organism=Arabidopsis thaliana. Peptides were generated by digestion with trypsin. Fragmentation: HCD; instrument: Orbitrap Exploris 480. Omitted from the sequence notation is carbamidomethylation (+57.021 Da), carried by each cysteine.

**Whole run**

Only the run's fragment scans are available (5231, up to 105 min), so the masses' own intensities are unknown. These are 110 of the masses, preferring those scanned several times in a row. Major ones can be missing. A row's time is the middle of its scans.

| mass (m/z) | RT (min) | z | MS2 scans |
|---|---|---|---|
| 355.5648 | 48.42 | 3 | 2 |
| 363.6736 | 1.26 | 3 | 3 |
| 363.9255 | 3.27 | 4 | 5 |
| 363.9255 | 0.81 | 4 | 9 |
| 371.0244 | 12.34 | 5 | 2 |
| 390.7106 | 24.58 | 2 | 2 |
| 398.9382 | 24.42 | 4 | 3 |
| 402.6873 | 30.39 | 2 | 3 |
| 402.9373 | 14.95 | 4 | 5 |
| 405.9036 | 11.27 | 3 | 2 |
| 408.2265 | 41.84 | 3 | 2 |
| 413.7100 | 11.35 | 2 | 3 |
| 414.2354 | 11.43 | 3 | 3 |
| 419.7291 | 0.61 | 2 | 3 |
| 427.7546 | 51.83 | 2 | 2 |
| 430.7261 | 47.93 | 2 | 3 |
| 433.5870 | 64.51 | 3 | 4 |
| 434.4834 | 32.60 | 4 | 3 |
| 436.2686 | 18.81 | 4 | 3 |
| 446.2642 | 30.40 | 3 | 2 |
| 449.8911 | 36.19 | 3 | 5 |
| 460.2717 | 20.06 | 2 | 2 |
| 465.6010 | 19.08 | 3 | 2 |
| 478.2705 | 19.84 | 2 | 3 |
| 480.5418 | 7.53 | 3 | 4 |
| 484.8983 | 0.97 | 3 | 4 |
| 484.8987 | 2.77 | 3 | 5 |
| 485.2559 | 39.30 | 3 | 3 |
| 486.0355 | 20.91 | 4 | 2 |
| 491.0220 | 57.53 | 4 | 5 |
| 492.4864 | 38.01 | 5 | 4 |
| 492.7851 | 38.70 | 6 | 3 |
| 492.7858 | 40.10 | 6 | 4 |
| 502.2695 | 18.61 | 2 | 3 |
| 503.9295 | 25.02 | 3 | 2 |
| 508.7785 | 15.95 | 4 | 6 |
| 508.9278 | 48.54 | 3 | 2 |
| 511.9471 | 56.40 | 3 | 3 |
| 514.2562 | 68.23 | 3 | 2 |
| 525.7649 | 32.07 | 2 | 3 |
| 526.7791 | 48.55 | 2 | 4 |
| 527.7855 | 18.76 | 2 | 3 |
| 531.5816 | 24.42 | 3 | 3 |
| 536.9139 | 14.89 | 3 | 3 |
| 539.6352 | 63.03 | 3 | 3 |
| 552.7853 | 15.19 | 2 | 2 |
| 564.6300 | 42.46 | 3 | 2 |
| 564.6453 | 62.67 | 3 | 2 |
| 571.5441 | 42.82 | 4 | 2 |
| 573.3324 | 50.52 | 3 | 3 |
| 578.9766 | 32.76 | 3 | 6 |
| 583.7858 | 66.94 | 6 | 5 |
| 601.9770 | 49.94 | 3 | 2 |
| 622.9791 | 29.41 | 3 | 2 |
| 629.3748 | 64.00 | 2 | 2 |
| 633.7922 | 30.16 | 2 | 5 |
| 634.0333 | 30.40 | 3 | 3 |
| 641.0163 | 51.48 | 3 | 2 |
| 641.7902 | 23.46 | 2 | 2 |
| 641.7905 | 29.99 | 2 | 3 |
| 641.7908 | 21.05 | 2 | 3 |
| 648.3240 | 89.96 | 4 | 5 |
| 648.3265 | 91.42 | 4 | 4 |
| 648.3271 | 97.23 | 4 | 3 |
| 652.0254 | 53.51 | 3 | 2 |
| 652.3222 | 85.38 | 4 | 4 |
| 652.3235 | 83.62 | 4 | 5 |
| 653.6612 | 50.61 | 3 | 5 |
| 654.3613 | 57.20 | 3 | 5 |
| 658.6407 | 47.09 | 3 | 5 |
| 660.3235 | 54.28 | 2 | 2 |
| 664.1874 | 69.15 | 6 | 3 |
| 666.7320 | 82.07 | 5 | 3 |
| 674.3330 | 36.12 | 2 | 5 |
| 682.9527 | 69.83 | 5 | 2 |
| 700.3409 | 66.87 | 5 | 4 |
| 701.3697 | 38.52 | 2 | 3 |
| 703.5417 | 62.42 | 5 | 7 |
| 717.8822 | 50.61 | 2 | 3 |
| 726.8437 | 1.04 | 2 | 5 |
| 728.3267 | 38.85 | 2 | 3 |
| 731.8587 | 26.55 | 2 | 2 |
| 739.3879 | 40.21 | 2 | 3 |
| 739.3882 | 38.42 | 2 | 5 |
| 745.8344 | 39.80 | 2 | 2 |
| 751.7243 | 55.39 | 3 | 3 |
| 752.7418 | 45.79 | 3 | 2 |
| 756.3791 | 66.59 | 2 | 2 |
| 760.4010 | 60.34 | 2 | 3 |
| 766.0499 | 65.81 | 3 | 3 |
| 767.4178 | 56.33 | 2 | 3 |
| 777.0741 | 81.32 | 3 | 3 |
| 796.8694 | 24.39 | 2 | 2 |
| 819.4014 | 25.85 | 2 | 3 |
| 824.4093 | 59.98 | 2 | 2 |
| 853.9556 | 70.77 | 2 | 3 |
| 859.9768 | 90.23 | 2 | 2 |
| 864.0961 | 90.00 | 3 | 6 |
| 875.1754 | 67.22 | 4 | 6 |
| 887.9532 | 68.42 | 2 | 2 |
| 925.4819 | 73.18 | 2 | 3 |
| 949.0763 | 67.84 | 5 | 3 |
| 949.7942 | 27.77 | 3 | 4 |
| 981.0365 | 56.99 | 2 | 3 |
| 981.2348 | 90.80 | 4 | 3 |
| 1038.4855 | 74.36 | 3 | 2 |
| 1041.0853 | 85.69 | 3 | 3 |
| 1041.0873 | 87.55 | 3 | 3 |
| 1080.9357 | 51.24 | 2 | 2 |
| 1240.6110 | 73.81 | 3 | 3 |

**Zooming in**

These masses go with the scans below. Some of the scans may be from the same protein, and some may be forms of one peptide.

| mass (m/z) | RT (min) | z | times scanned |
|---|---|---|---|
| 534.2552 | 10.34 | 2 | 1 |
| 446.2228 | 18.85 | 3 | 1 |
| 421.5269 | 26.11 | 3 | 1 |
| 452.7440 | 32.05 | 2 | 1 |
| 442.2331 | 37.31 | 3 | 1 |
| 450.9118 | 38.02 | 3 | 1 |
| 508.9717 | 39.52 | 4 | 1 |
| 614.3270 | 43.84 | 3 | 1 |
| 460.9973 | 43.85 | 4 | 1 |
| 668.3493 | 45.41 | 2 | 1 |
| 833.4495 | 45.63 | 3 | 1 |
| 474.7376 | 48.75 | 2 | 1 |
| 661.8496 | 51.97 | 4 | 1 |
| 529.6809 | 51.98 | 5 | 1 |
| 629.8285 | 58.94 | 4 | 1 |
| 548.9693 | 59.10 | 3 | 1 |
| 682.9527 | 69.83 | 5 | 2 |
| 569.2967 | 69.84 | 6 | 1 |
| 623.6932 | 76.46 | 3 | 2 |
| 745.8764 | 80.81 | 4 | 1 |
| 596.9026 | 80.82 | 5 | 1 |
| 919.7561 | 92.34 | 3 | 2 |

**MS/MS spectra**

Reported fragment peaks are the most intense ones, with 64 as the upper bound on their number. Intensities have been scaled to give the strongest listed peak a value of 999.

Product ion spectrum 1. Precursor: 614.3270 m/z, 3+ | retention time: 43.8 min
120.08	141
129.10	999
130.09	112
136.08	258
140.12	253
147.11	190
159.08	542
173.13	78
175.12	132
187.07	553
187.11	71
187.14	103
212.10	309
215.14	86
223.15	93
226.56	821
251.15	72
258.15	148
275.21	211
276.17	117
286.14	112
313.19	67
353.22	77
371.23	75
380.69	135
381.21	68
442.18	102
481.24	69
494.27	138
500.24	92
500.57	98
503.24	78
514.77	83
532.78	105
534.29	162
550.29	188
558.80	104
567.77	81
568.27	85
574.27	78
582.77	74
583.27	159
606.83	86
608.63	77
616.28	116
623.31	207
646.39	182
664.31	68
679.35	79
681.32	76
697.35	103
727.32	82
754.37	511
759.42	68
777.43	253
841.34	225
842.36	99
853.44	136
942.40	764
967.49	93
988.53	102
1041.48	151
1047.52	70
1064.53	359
Peptide candidates:
- FKGVTLMPNVGYGSDKK 99%
Peak identities:
120.08 imm. F
129.10 y(1)-18
130.09 y(1)-17
136.08 imm. Y
147.11 y(1)
187.11 y(3)-17^2
258.15 internal-GVT
275.21 y(2)
276.17 b(2)
371.23 internal-GVTL
532.78 y(10)^2
534.29 y(5)
646.39 b(6)
679.35 y(6)-18
697.35 y(6)
754.37 y(7)
759.42 b(7)-18
777.43 b(7)
853.44 y(8)
967.49 y(9)
988.53 b(9)
1047.52 y(10)-17
1064.53 y(10)

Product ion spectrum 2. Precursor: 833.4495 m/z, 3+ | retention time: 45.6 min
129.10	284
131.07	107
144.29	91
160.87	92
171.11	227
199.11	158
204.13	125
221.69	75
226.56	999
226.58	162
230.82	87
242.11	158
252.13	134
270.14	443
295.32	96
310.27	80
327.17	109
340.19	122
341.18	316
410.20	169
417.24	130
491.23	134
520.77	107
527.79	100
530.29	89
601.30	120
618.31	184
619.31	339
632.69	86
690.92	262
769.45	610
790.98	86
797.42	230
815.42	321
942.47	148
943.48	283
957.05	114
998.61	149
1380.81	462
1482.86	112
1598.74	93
Peptide candidates:
- TPAASSASAATTTPATLTKPVGVNVGK 90%
Peak identities:
129.10 y(1)-18
171.11 a(2)
199.11 b(2)
204.13 y(2)
252.13 b(3)-18
270.14 b(3)
327.17 internal-PAAS
341.18 b(4)
410.20 b(5)-18
417.24 y(4)
690.92 y(14)^2
769.45 y(8)
957.05 y(20)^2
998.61 y(10)
1380.81 y(14)

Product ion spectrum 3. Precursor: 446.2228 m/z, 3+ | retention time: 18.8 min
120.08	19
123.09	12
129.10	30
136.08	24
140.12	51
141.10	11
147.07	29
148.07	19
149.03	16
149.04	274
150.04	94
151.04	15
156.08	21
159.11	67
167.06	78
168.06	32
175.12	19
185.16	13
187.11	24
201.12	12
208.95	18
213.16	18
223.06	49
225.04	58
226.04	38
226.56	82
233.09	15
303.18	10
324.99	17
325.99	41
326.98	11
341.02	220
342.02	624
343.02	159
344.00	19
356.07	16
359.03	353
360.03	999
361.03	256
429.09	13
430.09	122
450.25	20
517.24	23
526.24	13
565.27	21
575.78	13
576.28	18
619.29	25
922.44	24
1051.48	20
Peptide candidates:
- VSVENDKDFQR 90%
Peak identities:
120.08 imm. F
159.11 a(2)
175.12 y(1)
187.11 b(2)
450.25 y(3)
517.24 y(8)-18^2
526.24 y(8)^2
565.27 y(4)
575.78 y(9)^2
576.28 y(9)^2 isotope
619.29 y(10)^2
922.44 y(7)
1051.48 y(8)

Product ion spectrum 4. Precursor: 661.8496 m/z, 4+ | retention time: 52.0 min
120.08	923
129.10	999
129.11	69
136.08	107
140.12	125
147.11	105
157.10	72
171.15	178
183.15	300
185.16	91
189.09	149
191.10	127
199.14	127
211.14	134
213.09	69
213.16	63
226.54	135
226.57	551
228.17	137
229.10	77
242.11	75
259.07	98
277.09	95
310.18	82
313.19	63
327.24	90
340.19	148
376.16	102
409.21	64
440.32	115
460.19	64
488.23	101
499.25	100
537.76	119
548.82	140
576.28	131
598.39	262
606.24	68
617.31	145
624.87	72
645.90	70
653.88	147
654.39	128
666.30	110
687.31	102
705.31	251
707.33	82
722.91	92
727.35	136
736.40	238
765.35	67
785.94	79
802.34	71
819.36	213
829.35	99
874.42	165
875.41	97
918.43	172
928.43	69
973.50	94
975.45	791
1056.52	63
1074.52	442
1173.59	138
Peptide candidates:
- KVVISAPSKDAPMFVVGVNEHEYK 99%
Peak identities:
120.08 imm. F
129.10 y(1)-18
136.08 imm. Y
147.11 y(1)
157.10 internal-VG
171.15 internal-VV-28
185.16 internal-VI-28
199.14 internal-VV
211.14 b(2)-17
213.16 internal-VI
228.17 b(2)
229.10 internal-PM
310.18 y(2)
313.19 internal-PSK
327.24 b(3)
440.32 b(4)
488.23 y(8)^2
499.25 internal-PSKDA
537.76 y(9)^2
548.82 b(11)^2
576.28 y(4)
598.39 b(6)
687.31 y(5)-18
736.40 b(14)^2
785.94 b(15)^2
802.34 y(6)-17
819.36 y(6)
918.43 y(7)
975.45 y(8)
1074.52 y(9)
1173.59 y(10)

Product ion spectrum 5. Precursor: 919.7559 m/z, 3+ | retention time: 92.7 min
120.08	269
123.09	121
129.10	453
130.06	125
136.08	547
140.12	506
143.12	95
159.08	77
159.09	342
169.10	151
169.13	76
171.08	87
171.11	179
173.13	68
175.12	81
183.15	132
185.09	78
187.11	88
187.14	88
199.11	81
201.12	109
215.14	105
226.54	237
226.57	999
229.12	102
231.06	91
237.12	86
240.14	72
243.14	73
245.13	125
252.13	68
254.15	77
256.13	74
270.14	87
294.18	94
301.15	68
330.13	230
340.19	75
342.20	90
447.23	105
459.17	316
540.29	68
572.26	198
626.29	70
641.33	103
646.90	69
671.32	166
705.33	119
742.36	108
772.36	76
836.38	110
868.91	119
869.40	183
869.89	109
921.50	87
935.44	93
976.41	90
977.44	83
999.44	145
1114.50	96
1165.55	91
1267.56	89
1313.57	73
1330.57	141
Peptide candidates:
- DDVELVAVNDPFITTEYMTYM(ox)FK 95%
Peak identities:
120.08 imm. F
129.10 y(1)-18
136.08 imm. Y
231.06 b(2)
294.18 y(2)
330.13 b(3)
459.17 b(4)
572.26 b(5)
641.33 y(5)-64
671.32 b(6)
705.33 y(5)
742.36 b(7)
935.44 y(7)-64
999.44 y(7)
1330.57 y(10)

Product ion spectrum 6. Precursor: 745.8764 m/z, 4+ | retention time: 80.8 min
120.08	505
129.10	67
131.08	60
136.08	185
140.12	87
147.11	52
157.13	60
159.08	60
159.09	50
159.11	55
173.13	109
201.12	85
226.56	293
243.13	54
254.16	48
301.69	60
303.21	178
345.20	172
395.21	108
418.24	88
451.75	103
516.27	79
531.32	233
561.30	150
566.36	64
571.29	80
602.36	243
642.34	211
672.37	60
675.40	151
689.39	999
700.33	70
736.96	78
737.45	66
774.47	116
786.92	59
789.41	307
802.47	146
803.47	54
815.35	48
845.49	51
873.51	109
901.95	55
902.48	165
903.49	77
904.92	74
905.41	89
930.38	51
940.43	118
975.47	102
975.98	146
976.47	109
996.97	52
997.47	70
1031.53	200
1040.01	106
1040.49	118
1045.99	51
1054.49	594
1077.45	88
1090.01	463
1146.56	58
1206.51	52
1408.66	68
Peptide candidates:
- RPPGYAFLEFDDERDALDAISALDRK 99%
Peak identities:
120.08 imm. F
129.10 y(1)-18
131.08 internal-SA-28
136.08 imm. Y
147.11 y(1)
159.08 internal-SA
173.13 internal-IS-28
201.12 internal-IS
243.13 internal-LE
254.16 b(2)
301.69 y(5)^2
303.21 y(2)
345.20 y(6)^2
395.21 b(7)^2
418.24 y(3)
451.75 b(8)^2
516.27 b(9)^2
531.32 y(4)
571.29 b(5)
602.36 y(5)
642.34 b(6)
672.37 y(6)-17
689.39 y(6)
786.92 y(14)^2
789.41 b(7)
802.47 y(7)
873.51 y(8)
901.95 y(16)^2
902.48 b(8)
904.92 b(15)^2
940.43 b(16)^2
975.47 y(17)^2
975.98 y(17)^2 isotope
996.97 b(17)^2
997.47 b(17)^2 isotope
1031.53 b(9)
1040.01 y(18)^2
1045.99 b(18)-17^2
1054.49 b(18)^2
1090.01 b(19)^2
1146.56 b(20)^2
1408.66 b(12)

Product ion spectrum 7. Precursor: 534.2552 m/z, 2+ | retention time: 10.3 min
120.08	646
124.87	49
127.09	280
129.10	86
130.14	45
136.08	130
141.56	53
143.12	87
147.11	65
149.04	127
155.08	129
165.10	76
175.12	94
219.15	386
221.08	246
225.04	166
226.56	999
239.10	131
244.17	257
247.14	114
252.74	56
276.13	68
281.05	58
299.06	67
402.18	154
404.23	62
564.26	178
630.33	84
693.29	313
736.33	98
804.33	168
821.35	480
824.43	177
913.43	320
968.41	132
Peptide candidates:
- VFQECQTR 90%
Peak identities:
120.08 imm. F
175.12 y(1)
219.15 a(2)
247.14 b(2)
276.13 internal-FQ
402.18 y(6)-18^2
404.23 y(3)
564.26 y(4)
693.29 y(5)
804.33 y(6)-17
821.35 y(6)
968.41 y(7)

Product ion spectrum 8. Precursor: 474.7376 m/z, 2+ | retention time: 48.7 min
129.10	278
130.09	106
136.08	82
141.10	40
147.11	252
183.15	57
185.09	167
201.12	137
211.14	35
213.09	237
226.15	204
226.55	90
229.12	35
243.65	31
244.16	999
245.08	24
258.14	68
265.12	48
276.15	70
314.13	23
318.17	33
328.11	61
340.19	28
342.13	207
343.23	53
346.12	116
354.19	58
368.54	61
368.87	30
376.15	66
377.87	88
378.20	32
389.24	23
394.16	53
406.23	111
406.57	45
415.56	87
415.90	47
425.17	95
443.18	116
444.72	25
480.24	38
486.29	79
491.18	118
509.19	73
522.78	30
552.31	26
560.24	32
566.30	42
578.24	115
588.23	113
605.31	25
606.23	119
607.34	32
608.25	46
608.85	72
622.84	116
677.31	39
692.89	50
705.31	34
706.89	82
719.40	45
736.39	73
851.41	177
Peptide candidates:
- DIM(ox)DTLPK 98%
Peak identities:
129.10 y(1)-18
130.09 y(1)-17
147.11 y(1)
201.12 a(2)
226.15 y(2)-18
229.12 b(2)
244.16 y(2)
376.15 b(3)
491.18 b(4)
677.31 a(6)
705.31 b(6)

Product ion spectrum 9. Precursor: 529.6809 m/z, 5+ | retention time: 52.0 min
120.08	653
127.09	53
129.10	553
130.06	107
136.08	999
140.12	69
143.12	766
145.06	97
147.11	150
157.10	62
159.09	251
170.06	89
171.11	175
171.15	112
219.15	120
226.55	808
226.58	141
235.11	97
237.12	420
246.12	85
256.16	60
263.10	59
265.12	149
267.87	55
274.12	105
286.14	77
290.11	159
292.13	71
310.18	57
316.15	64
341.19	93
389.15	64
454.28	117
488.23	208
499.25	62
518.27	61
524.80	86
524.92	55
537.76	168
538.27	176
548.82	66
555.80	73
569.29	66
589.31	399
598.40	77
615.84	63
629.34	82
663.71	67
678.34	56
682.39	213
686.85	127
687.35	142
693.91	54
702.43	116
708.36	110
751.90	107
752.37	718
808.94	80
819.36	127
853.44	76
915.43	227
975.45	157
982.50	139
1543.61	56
Same neutral mass as scan 4, in a different charge state and at about the same time. Shared peaks include scan 4's b(6), b(11)^2, y(1), y(2), y(6), y(8), y(8)^2 and y(9)^2.
Peptide candidates:
- KVVISAPSKDAPMFVVGVNEHEYK 90%
Peak identities:
120.08 imm. F
129.10 y(1)-18
136.08 imm. Y
147.11 y(1)
256.16 internal-VVG
310.18 y(2)
488.23 y(8)^2
499.25 internal-PSKDA
537.76 y(9)^2
538.27 y(9)^2 isotope
548.82 b(11)^2
598.40 b(6)
819.36 y(6)
975.45 y(8)

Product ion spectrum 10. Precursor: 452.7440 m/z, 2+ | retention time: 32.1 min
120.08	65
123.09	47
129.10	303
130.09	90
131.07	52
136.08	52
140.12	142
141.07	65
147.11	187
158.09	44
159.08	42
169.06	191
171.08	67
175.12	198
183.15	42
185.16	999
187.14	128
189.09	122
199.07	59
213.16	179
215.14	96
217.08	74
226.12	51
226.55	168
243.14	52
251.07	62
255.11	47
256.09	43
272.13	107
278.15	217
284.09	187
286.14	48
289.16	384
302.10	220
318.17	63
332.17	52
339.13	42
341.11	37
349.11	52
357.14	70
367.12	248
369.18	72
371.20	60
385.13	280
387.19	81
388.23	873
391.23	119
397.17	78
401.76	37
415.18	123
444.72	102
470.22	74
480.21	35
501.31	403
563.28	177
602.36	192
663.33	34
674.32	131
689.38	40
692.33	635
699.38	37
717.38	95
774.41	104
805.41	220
Peptide candidates:
- VIEGDLMK 95%
Peak identities:
129.10 y(1)-18
130.09 y(1)-17
147.11 y(1)
185.16 a(2)
213.16 b(2)
278.15 y(2)
284.09 internal-EGD-18
286.14 internal-GDL
302.10 internal-EGD
391.23 y(3)
415.18 internal-IEGD
563.28 y(5)
674.32 y(6)-18
692.33 y(6)
805.41 y(7)

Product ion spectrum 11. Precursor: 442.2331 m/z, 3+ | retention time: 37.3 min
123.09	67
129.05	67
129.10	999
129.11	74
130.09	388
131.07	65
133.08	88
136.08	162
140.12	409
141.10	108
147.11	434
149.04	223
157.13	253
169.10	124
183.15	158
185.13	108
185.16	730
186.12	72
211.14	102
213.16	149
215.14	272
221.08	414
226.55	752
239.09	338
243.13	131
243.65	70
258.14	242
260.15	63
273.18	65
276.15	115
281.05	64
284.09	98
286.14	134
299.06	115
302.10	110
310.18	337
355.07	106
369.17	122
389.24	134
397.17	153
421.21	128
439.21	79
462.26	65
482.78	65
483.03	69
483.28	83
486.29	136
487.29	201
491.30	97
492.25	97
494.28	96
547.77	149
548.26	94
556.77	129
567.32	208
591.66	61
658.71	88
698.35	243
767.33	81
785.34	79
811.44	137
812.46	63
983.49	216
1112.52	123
Compared with scan 10, the neutral mass is about 420.20 Da heavier. The peaks in common include that scan's b(2) and y(1). Moved by the same mass: that scan's y(2) to 698.35 (y(5) here), y(3) to 811.44 (y(6) here), y(5) to 983.49 (y(8) here), y(6) to 1112.52 (y(9) here).
Peptide candidates:
- VIEGDLMKEYK 95%
Peak identities:
129.10 y(1)-18
130.09 y(1)-17
136.08 imm. Y
147.11 y(1)
185.16 a(2)
213.16 b(2)
284.09 internal-EGD-18
286.14 internal-GDL
302.10 internal-EGD
310.18 y(2)
421.21 y(3)-18
439.21 y(3)
492.25 y(8)^2
547.77 y(9)-18^2
548.26 y(9)-17^2
556.77 y(9)^2
567.32 y(4)
698.35 y(5)
811.44 y(6)
983.49 y(8)
1112.52 y(9)

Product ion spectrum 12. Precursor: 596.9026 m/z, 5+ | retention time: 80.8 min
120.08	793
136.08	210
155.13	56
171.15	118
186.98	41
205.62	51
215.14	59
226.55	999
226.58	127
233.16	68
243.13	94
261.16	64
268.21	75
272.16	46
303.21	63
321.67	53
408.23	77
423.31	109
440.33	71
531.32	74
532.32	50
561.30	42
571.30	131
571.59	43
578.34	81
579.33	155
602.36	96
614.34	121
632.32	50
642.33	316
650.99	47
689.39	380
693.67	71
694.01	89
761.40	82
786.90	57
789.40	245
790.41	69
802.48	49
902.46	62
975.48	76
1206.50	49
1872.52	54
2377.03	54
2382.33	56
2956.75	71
The same neutral mass as scan 6, in a different charge state and at about the same time. Recurring here: that scan's b(6), b(7), y(2), y(4), y(5), y(6), y(7) and y(17)^2.
Peptide candidates:
- RPPGYAFLEFDDERDALDAISALDRK 90%
Peak identities:
120.08 imm. F
136.08 imm. Y
215.14 internal-LE-28
233.16 internal-FL-28
243.13 internal-LE
261.16 internal-FL
303.21 y(2)
321.67 b(6)^2
408.23 b(4)
531.32 y(4)
571.30 b(5)
602.36 y(5)
614.34 a(6)
642.33 b(6)
689.39 y(6)
693.67 y(18)^3
761.40 a(7)
789.40 b(7)
802.48 y(7)
975.48 y(17)^2

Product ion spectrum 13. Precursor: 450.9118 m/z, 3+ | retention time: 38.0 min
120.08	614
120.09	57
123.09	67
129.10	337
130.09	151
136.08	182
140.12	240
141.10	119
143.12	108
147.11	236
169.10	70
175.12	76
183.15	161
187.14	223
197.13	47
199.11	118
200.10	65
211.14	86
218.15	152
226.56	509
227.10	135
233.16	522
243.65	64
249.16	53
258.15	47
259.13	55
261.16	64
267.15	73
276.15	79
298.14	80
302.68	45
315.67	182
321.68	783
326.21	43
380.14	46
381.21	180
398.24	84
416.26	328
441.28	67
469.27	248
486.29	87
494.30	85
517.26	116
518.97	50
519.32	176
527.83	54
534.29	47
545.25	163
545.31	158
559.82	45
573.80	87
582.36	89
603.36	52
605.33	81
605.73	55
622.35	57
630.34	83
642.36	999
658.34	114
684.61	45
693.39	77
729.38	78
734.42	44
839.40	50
Peptide candidates:
- IRDCLAQLYAK 99%
Peak identities:
129.10 y(1)-18
130.09 y(1)-17
136.08 imm. Y
147.11 y(1)
218.15 y(2)
381.21 y(3)
494.30 y(4)
517.26 a(4)
545.25 b(4)
605.33 y(5)-17
622.35 y(5)
630.34 a(5)
658.34 b(5)
693.39 y(6)
729.38 b(6)
839.40 b(7)-18

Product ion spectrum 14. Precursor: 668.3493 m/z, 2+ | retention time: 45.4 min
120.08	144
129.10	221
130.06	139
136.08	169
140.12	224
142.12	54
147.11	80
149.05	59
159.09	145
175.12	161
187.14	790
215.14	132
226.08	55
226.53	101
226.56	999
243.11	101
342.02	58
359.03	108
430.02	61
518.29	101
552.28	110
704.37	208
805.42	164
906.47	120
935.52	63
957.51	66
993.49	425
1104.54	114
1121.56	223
Peptide candidates:
- TLQSTTWTLER 99%
Peak identities:
159.09 imm. W
175.12 y(1)
187.14 a(2)
215.14 b(2)
518.29 y(4)
552.28 y(9)-18^2
704.37 y(5)
805.42 y(6)
906.47 y(7)
993.49 y(8)
1104.54 y(9)-17
1121.56 y(9)

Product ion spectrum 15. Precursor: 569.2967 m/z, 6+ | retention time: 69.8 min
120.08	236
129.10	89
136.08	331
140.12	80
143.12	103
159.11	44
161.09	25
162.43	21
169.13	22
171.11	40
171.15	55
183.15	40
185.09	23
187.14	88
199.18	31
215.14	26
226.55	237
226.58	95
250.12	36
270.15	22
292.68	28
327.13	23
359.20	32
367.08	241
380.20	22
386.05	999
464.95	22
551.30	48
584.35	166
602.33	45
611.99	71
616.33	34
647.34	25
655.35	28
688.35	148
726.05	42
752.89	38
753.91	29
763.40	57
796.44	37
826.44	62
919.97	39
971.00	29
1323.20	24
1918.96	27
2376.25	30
Peptide candidates:
- LKASTDFVGLNYYTSVFSNHLEKPDPSKPR 60%
- something else 40%
Peak identities:
120.08 imm. F
136.08 imm. Y
292.68 y(5)^2
380.20 internal-HLE
551.30 y(14)^3
584.35 y(5)
616.33 b(6)
655.35 b(12)^2
752.89 y(13)^2
763.40 b(7)
796.44 y(7)
826.44 y(14)^2

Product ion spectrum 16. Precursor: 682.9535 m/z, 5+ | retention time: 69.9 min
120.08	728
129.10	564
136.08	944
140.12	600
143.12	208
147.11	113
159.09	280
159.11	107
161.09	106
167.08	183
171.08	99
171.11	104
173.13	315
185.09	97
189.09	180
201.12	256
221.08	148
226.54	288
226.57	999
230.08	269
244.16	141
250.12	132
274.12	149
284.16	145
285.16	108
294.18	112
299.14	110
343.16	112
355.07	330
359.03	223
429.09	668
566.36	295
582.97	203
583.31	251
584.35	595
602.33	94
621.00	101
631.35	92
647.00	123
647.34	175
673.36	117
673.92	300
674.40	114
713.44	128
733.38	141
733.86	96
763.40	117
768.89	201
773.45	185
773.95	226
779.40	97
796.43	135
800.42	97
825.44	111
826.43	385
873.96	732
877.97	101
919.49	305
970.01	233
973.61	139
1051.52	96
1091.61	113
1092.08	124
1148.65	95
Peptide candidates:
- LKASTDFVGLNYYTSVFSNHLEKPDPSKPR 60%
- something else 40%
Peak identities:
120.08 imm. F
136.08 imm. Y
285.16 internal-GLN
584.35 y(5)
647.00 y(17)^3
763.40 b(7)
779.40 y(7)-17
796.43 y(7)
826.43 y(14)^2
919.49 b(9)
970.01 y(17)^2
1051.52 y(18)^2
1148.65 y(10)-18

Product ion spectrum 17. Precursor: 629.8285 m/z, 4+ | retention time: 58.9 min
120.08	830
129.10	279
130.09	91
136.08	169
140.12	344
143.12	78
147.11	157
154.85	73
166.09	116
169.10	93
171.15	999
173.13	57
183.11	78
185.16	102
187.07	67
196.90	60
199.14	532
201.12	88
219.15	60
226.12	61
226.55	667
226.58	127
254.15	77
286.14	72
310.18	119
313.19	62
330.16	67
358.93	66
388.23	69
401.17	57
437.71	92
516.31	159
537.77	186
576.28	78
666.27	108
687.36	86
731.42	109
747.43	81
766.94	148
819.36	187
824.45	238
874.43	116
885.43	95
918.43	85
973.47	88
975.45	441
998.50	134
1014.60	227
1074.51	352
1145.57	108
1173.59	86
Against scan 9, the neutral mass is about 128.08 Da lighter. Recurring here: scan 9's y(1), y(2), y(6), y(8) and y(9)^2.
Peptide candidates:
- VVISAPSKDAPMFVVGVNEHEYK 90%
Peak identities:
120.08 imm. F
129.10 y(1)-18
130.09 y(1)-17
136.08 imm. Y
147.11 y(1)
169.10 internal-AP
171.15 a(2)
173.13 internal-IS-28
183.11 internal-IS-18
187.07 internal-DA
199.14 b(2)
201.12 internal-IS
310.18 y(2)
313.19 internal-PSK
537.77 y(9)^2
576.28 y(4)
819.36 y(6)
918.43 y(7)
975.45 y(8)
1074.51 y(9)
1173.59 y(10)

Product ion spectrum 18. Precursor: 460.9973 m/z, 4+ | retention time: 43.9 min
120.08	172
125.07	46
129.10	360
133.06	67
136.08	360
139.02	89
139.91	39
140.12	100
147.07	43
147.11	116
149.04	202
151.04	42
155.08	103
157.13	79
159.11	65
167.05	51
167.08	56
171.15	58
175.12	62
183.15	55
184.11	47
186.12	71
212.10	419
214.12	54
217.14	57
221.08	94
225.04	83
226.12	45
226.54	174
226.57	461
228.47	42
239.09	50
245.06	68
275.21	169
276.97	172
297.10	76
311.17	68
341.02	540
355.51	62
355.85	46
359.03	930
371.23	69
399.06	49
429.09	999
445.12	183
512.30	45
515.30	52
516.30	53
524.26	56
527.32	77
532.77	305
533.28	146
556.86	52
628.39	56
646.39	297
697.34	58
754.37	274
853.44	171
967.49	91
The same neutral mass as scan 1, in a different charge state and at about the same time. Shared peaks include that scan's b(6), y(1), y(2), y(6), y(7), y(8), y(9) and y(10)^2.
Peptide candidates:
- FKGVTLMPNVGYGSDKK 99%
Peak identities:
120.08 imm. F
129.10 y(1)-18
136.08 imm. Y
147.11 y(1)
275.21 y(2)
311.17 internal-PNV
371.23 internal-GVTL
515.30 b(5)-18
524.26 y(10)-17^2
532.77 y(10)^2
628.39 b(6)-18
646.39 b(6)
697.34 y(6)
754.37 y(7)
853.44 y(8)
967.49 y(9)

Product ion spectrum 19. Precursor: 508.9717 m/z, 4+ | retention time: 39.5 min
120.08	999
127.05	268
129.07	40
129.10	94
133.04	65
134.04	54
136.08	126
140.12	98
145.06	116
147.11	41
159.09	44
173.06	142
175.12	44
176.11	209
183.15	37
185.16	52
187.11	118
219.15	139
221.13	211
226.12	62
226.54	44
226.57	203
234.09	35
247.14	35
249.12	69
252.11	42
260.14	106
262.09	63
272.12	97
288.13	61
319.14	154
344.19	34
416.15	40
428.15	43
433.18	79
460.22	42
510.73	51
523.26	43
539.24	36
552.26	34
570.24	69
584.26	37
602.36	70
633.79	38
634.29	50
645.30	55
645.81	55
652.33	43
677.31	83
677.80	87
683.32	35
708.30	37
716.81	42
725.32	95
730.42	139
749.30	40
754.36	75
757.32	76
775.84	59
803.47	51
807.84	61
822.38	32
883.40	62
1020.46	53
Peptide candidates:
- GDVFTCSVM(ox)HEALHNHY 99%
Peak identities:
120.08 imm. F
133.04 imm. C(cam)
136.08 imm. Y
145.06 a(2)
173.06 b(2)
187.11 internal-SV
219.15 internal-VF-28
221.13 internal-FT-28
234.09 internal-TC-28
247.14 internal-VF
249.12 internal-FT
252.11 internal-HN
262.09 internal-TC
272.12 b(3)
319.14 y(2)
416.15 y(3)-17
433.18 y(3)
510.73 y(8)^2
552.26 y(9)-64^2
570.24 y(4)
584.26 y(9)^2
645.30 y(11)-64^2
645.81 y(11)-64^2 isotope
677.31 y(11)^2
677.80 y(11)^2 isotope
683.32 y(5)
725.32 y(12)-64^2
754.36 y(6)
757.32 y(12)^2
775.84 y(13)-64^2
807.84 y(13)^2
883.40 y(7)
1020.46 y(8)

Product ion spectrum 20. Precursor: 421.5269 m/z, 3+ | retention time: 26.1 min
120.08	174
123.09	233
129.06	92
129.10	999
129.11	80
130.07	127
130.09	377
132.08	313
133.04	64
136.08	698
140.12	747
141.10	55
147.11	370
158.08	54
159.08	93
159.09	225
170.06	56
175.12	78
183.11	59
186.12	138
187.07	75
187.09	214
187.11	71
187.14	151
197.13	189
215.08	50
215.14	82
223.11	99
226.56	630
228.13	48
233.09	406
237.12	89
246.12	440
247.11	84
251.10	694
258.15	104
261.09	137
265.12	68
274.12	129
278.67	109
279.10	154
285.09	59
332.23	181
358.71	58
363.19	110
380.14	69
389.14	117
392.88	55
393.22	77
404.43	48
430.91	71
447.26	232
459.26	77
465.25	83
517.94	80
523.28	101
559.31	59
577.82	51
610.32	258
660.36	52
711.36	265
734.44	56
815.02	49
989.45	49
Peptide candidates:
- SWDYTYDGKK 99%
Peak identities:
129.10 y(1)-18
130.09 y(1)-17
136.08 imm. Y
147.11 y(1)
159.09 imm. W
246.12 a(2)
274.12 b(2)
332.23 y(3)
380.14 internal-DYT
389.14 b(3)
447.26 y(4)
610.32 y(5)
711.36 y(6)
989.45 y(8)

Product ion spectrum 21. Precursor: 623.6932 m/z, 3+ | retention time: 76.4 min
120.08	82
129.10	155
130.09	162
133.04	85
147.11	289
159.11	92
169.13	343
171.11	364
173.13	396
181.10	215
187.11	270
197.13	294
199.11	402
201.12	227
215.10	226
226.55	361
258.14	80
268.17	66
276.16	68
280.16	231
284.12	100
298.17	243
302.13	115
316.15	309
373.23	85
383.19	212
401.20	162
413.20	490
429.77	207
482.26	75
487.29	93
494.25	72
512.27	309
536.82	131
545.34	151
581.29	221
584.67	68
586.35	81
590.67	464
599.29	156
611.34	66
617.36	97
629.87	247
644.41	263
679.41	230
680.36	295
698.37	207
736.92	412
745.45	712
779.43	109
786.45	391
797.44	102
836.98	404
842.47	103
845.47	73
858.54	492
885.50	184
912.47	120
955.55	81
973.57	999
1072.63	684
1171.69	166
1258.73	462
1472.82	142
Peptide candidates:
- VPTVDVSVVDLTVRLEK 99%
Peak identities:
129.10 y(1)-18
130.09 y(1)-17
147.11 y(1)
159.11 internal-VS-28
169.13 a(2)
171.11 internal-PT-28
173.13 internal-TV-28
181.10 internal-PT-18
187.11 internal-VS
197.13 b(2)
199.11 internal-PT
201.12 internal-TV
215.10 internal-VD
258.14 y(2)-18
276.16 y(2)
280.16 b(3)-18
284.12 internal-DVS-18
298.17 b(3)
302.13 internal-DVS
316.15 internal-TVD
373.23 y(6)^2
401.20 internal-VDVS
413.20 internal-PTVD
429.77 y(7)^2
487.29 y(8)^2
494.25 b(5)-18
512.27 b(5)
536.82 y(9)^2
545.34 y(4)
586.35 y(10)^2
590.67 y(16)^3
611.34 b(6)
629.87 y(11)^2
644.41 y(5)
679.41 y(12)^2
680.36 b(7)-18
698.37 b(7)
736.92 y(13)^2
745.45 y(6)
779.43 b(8)-18
786.45 y(14)^2
797.44 b(8)
836.98 y(15)^2
858.54 y(7)
885.50 y(16)^2
955.55 y(8)-18
973.57 y(8)
1072.63 y(9)
1171.69 y(10)
1258.73 y(11)
1472.82 y(13)

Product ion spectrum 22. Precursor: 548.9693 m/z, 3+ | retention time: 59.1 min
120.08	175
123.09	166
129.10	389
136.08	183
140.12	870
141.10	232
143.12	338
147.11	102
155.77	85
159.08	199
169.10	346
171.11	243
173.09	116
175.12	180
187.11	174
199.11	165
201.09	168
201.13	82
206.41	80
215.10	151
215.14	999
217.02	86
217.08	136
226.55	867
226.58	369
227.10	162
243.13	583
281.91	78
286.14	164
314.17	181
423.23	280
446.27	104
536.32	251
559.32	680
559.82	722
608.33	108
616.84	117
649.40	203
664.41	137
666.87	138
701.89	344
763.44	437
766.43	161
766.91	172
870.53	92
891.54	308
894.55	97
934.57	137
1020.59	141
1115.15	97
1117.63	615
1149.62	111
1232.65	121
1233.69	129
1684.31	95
Peptide candidates:
- IEAVDPEKNLITFR 99%
Peak identities:
120.08 imm. F
143.12 internal-AV-28
171.11 internal-AV
173.09 internal-EA-28
175.12 y(1)
187.11 internal-VD-28
199.11 internal-PE-28
201.09 internal-EA
215.10 internal-VD
215.14 a(2)
227.10 internal-PE
243.13 b(2)
286.14 internal-AVD
314.17 b(3)
423.23 y(3)
446.27 y(7)^2
536.32 y(4)
559.32 y(9)^2
559.82 y(9)^2 isotope
608.33 y(10)-17^2
616.84 y(10)^2
649.40 y(5)
701.89 y(12)^2
763.44 y(6)
891.54 y(7)
1020.59 y(8)
1117.63 y(9)
1232.65 y(10)

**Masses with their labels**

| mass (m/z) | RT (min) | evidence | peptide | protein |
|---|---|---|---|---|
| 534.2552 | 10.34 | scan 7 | VFQECQTR | NMT2 (or a close relative) |
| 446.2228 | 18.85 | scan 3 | VSVENDKDFQR | NMT2 |
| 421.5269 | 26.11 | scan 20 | SWDYTYDGKK | AT4G23670 protein (Q9SUR0) |
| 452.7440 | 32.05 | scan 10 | VIEGDLMK | MLP34 (or a close relative) |
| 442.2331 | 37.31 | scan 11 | VIEGDLMKEYK | MLP34 (or a close relative) |
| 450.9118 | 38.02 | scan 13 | IRDCLAQLYAK | PPC3 (or a close relative) |
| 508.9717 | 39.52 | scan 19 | GDVFTCSVM(ox)HEALHNHY | - |
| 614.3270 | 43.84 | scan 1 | FKGVTLMPNVGYGSDKK | RPL32B (or a close relative) |
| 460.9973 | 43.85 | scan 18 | FKGVTLMPNVGYGSDKK | RPL32B (or a close relative) |
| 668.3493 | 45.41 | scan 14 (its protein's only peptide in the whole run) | TLQSTTWTLER | NRT3.1 (rests on one peptide) |
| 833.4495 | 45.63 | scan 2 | TPAASSASAATTTPATLTKPVGVNVGK | Phospho-2-dehydro-3-deoxyheptonate aldolase (Q9SK84) |
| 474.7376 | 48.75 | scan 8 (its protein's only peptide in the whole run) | DIM(ox)DTLPK | FAD6 (rests on one peptide) |
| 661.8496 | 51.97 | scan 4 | KVVISAPSKDAPMFVVGVNEHEYK | GAPC2 (or a close relative) |
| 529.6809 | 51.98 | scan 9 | KVVISAPSKDAPMFVVGVNEHEYK | GAPC2 (or a close relative) |
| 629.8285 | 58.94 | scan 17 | VVISAPSKDAPMFVVGVNEHEYK | GAPC2 (or a close relative) |
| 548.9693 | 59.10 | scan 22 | IEAVDPEKNLITFR | MLP34 |
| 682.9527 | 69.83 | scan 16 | LKASTDFVGLNYYTSVFSNHLEKPDPSKPR (uncertain) | BGLU23, if the peptide is right |
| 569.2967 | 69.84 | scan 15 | LKASTDFVGLNYYTSVFSNHLEKPDPSKPR (uncertain) | BGLU23, if the peptide is right |
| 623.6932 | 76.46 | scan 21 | VPTVDVSVVDLTVRLEK | GAPC2 (or a close relative) |
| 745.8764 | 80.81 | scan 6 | RPPGYAFLEFDDERDALDAISALDRK | RSZ21 |
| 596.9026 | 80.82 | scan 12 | RPPGYAFLEFDDERDALDAISALDRK | RSZ21 |
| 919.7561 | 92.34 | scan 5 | DDVELVAVNDPFITTEYMTYM(ox)FK | GAPC2 (or a close relative) |

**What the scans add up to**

- Scans 3 and 7: 2 peptides of Phosphoethanolamine N-methyltransferase 2 (NMT2, Q944H0). These scans cover residues 185-192 and 229-239 of its 491 residues. 1 of the peptides could also come from a close relative.
- Scans 4, 5, 9, 17 and 21: 4 peptides of Glyceraldehyde-3-phosphate dehydrogenase GAPC2, cytosolic (GAPC2, Q9FX54). These scans cover residues 28-50, 122-145 and 239-255 of its 338 residues. Each could also come from a close relative.
- Scans 10, 11 and 22: 3 peptides of MLP-like protein 34 (MLP34, Q9SSK7). These scans cover residues 93-103 and 235-248 of its 316 residues. 2 of the peptides could also come from a close relative.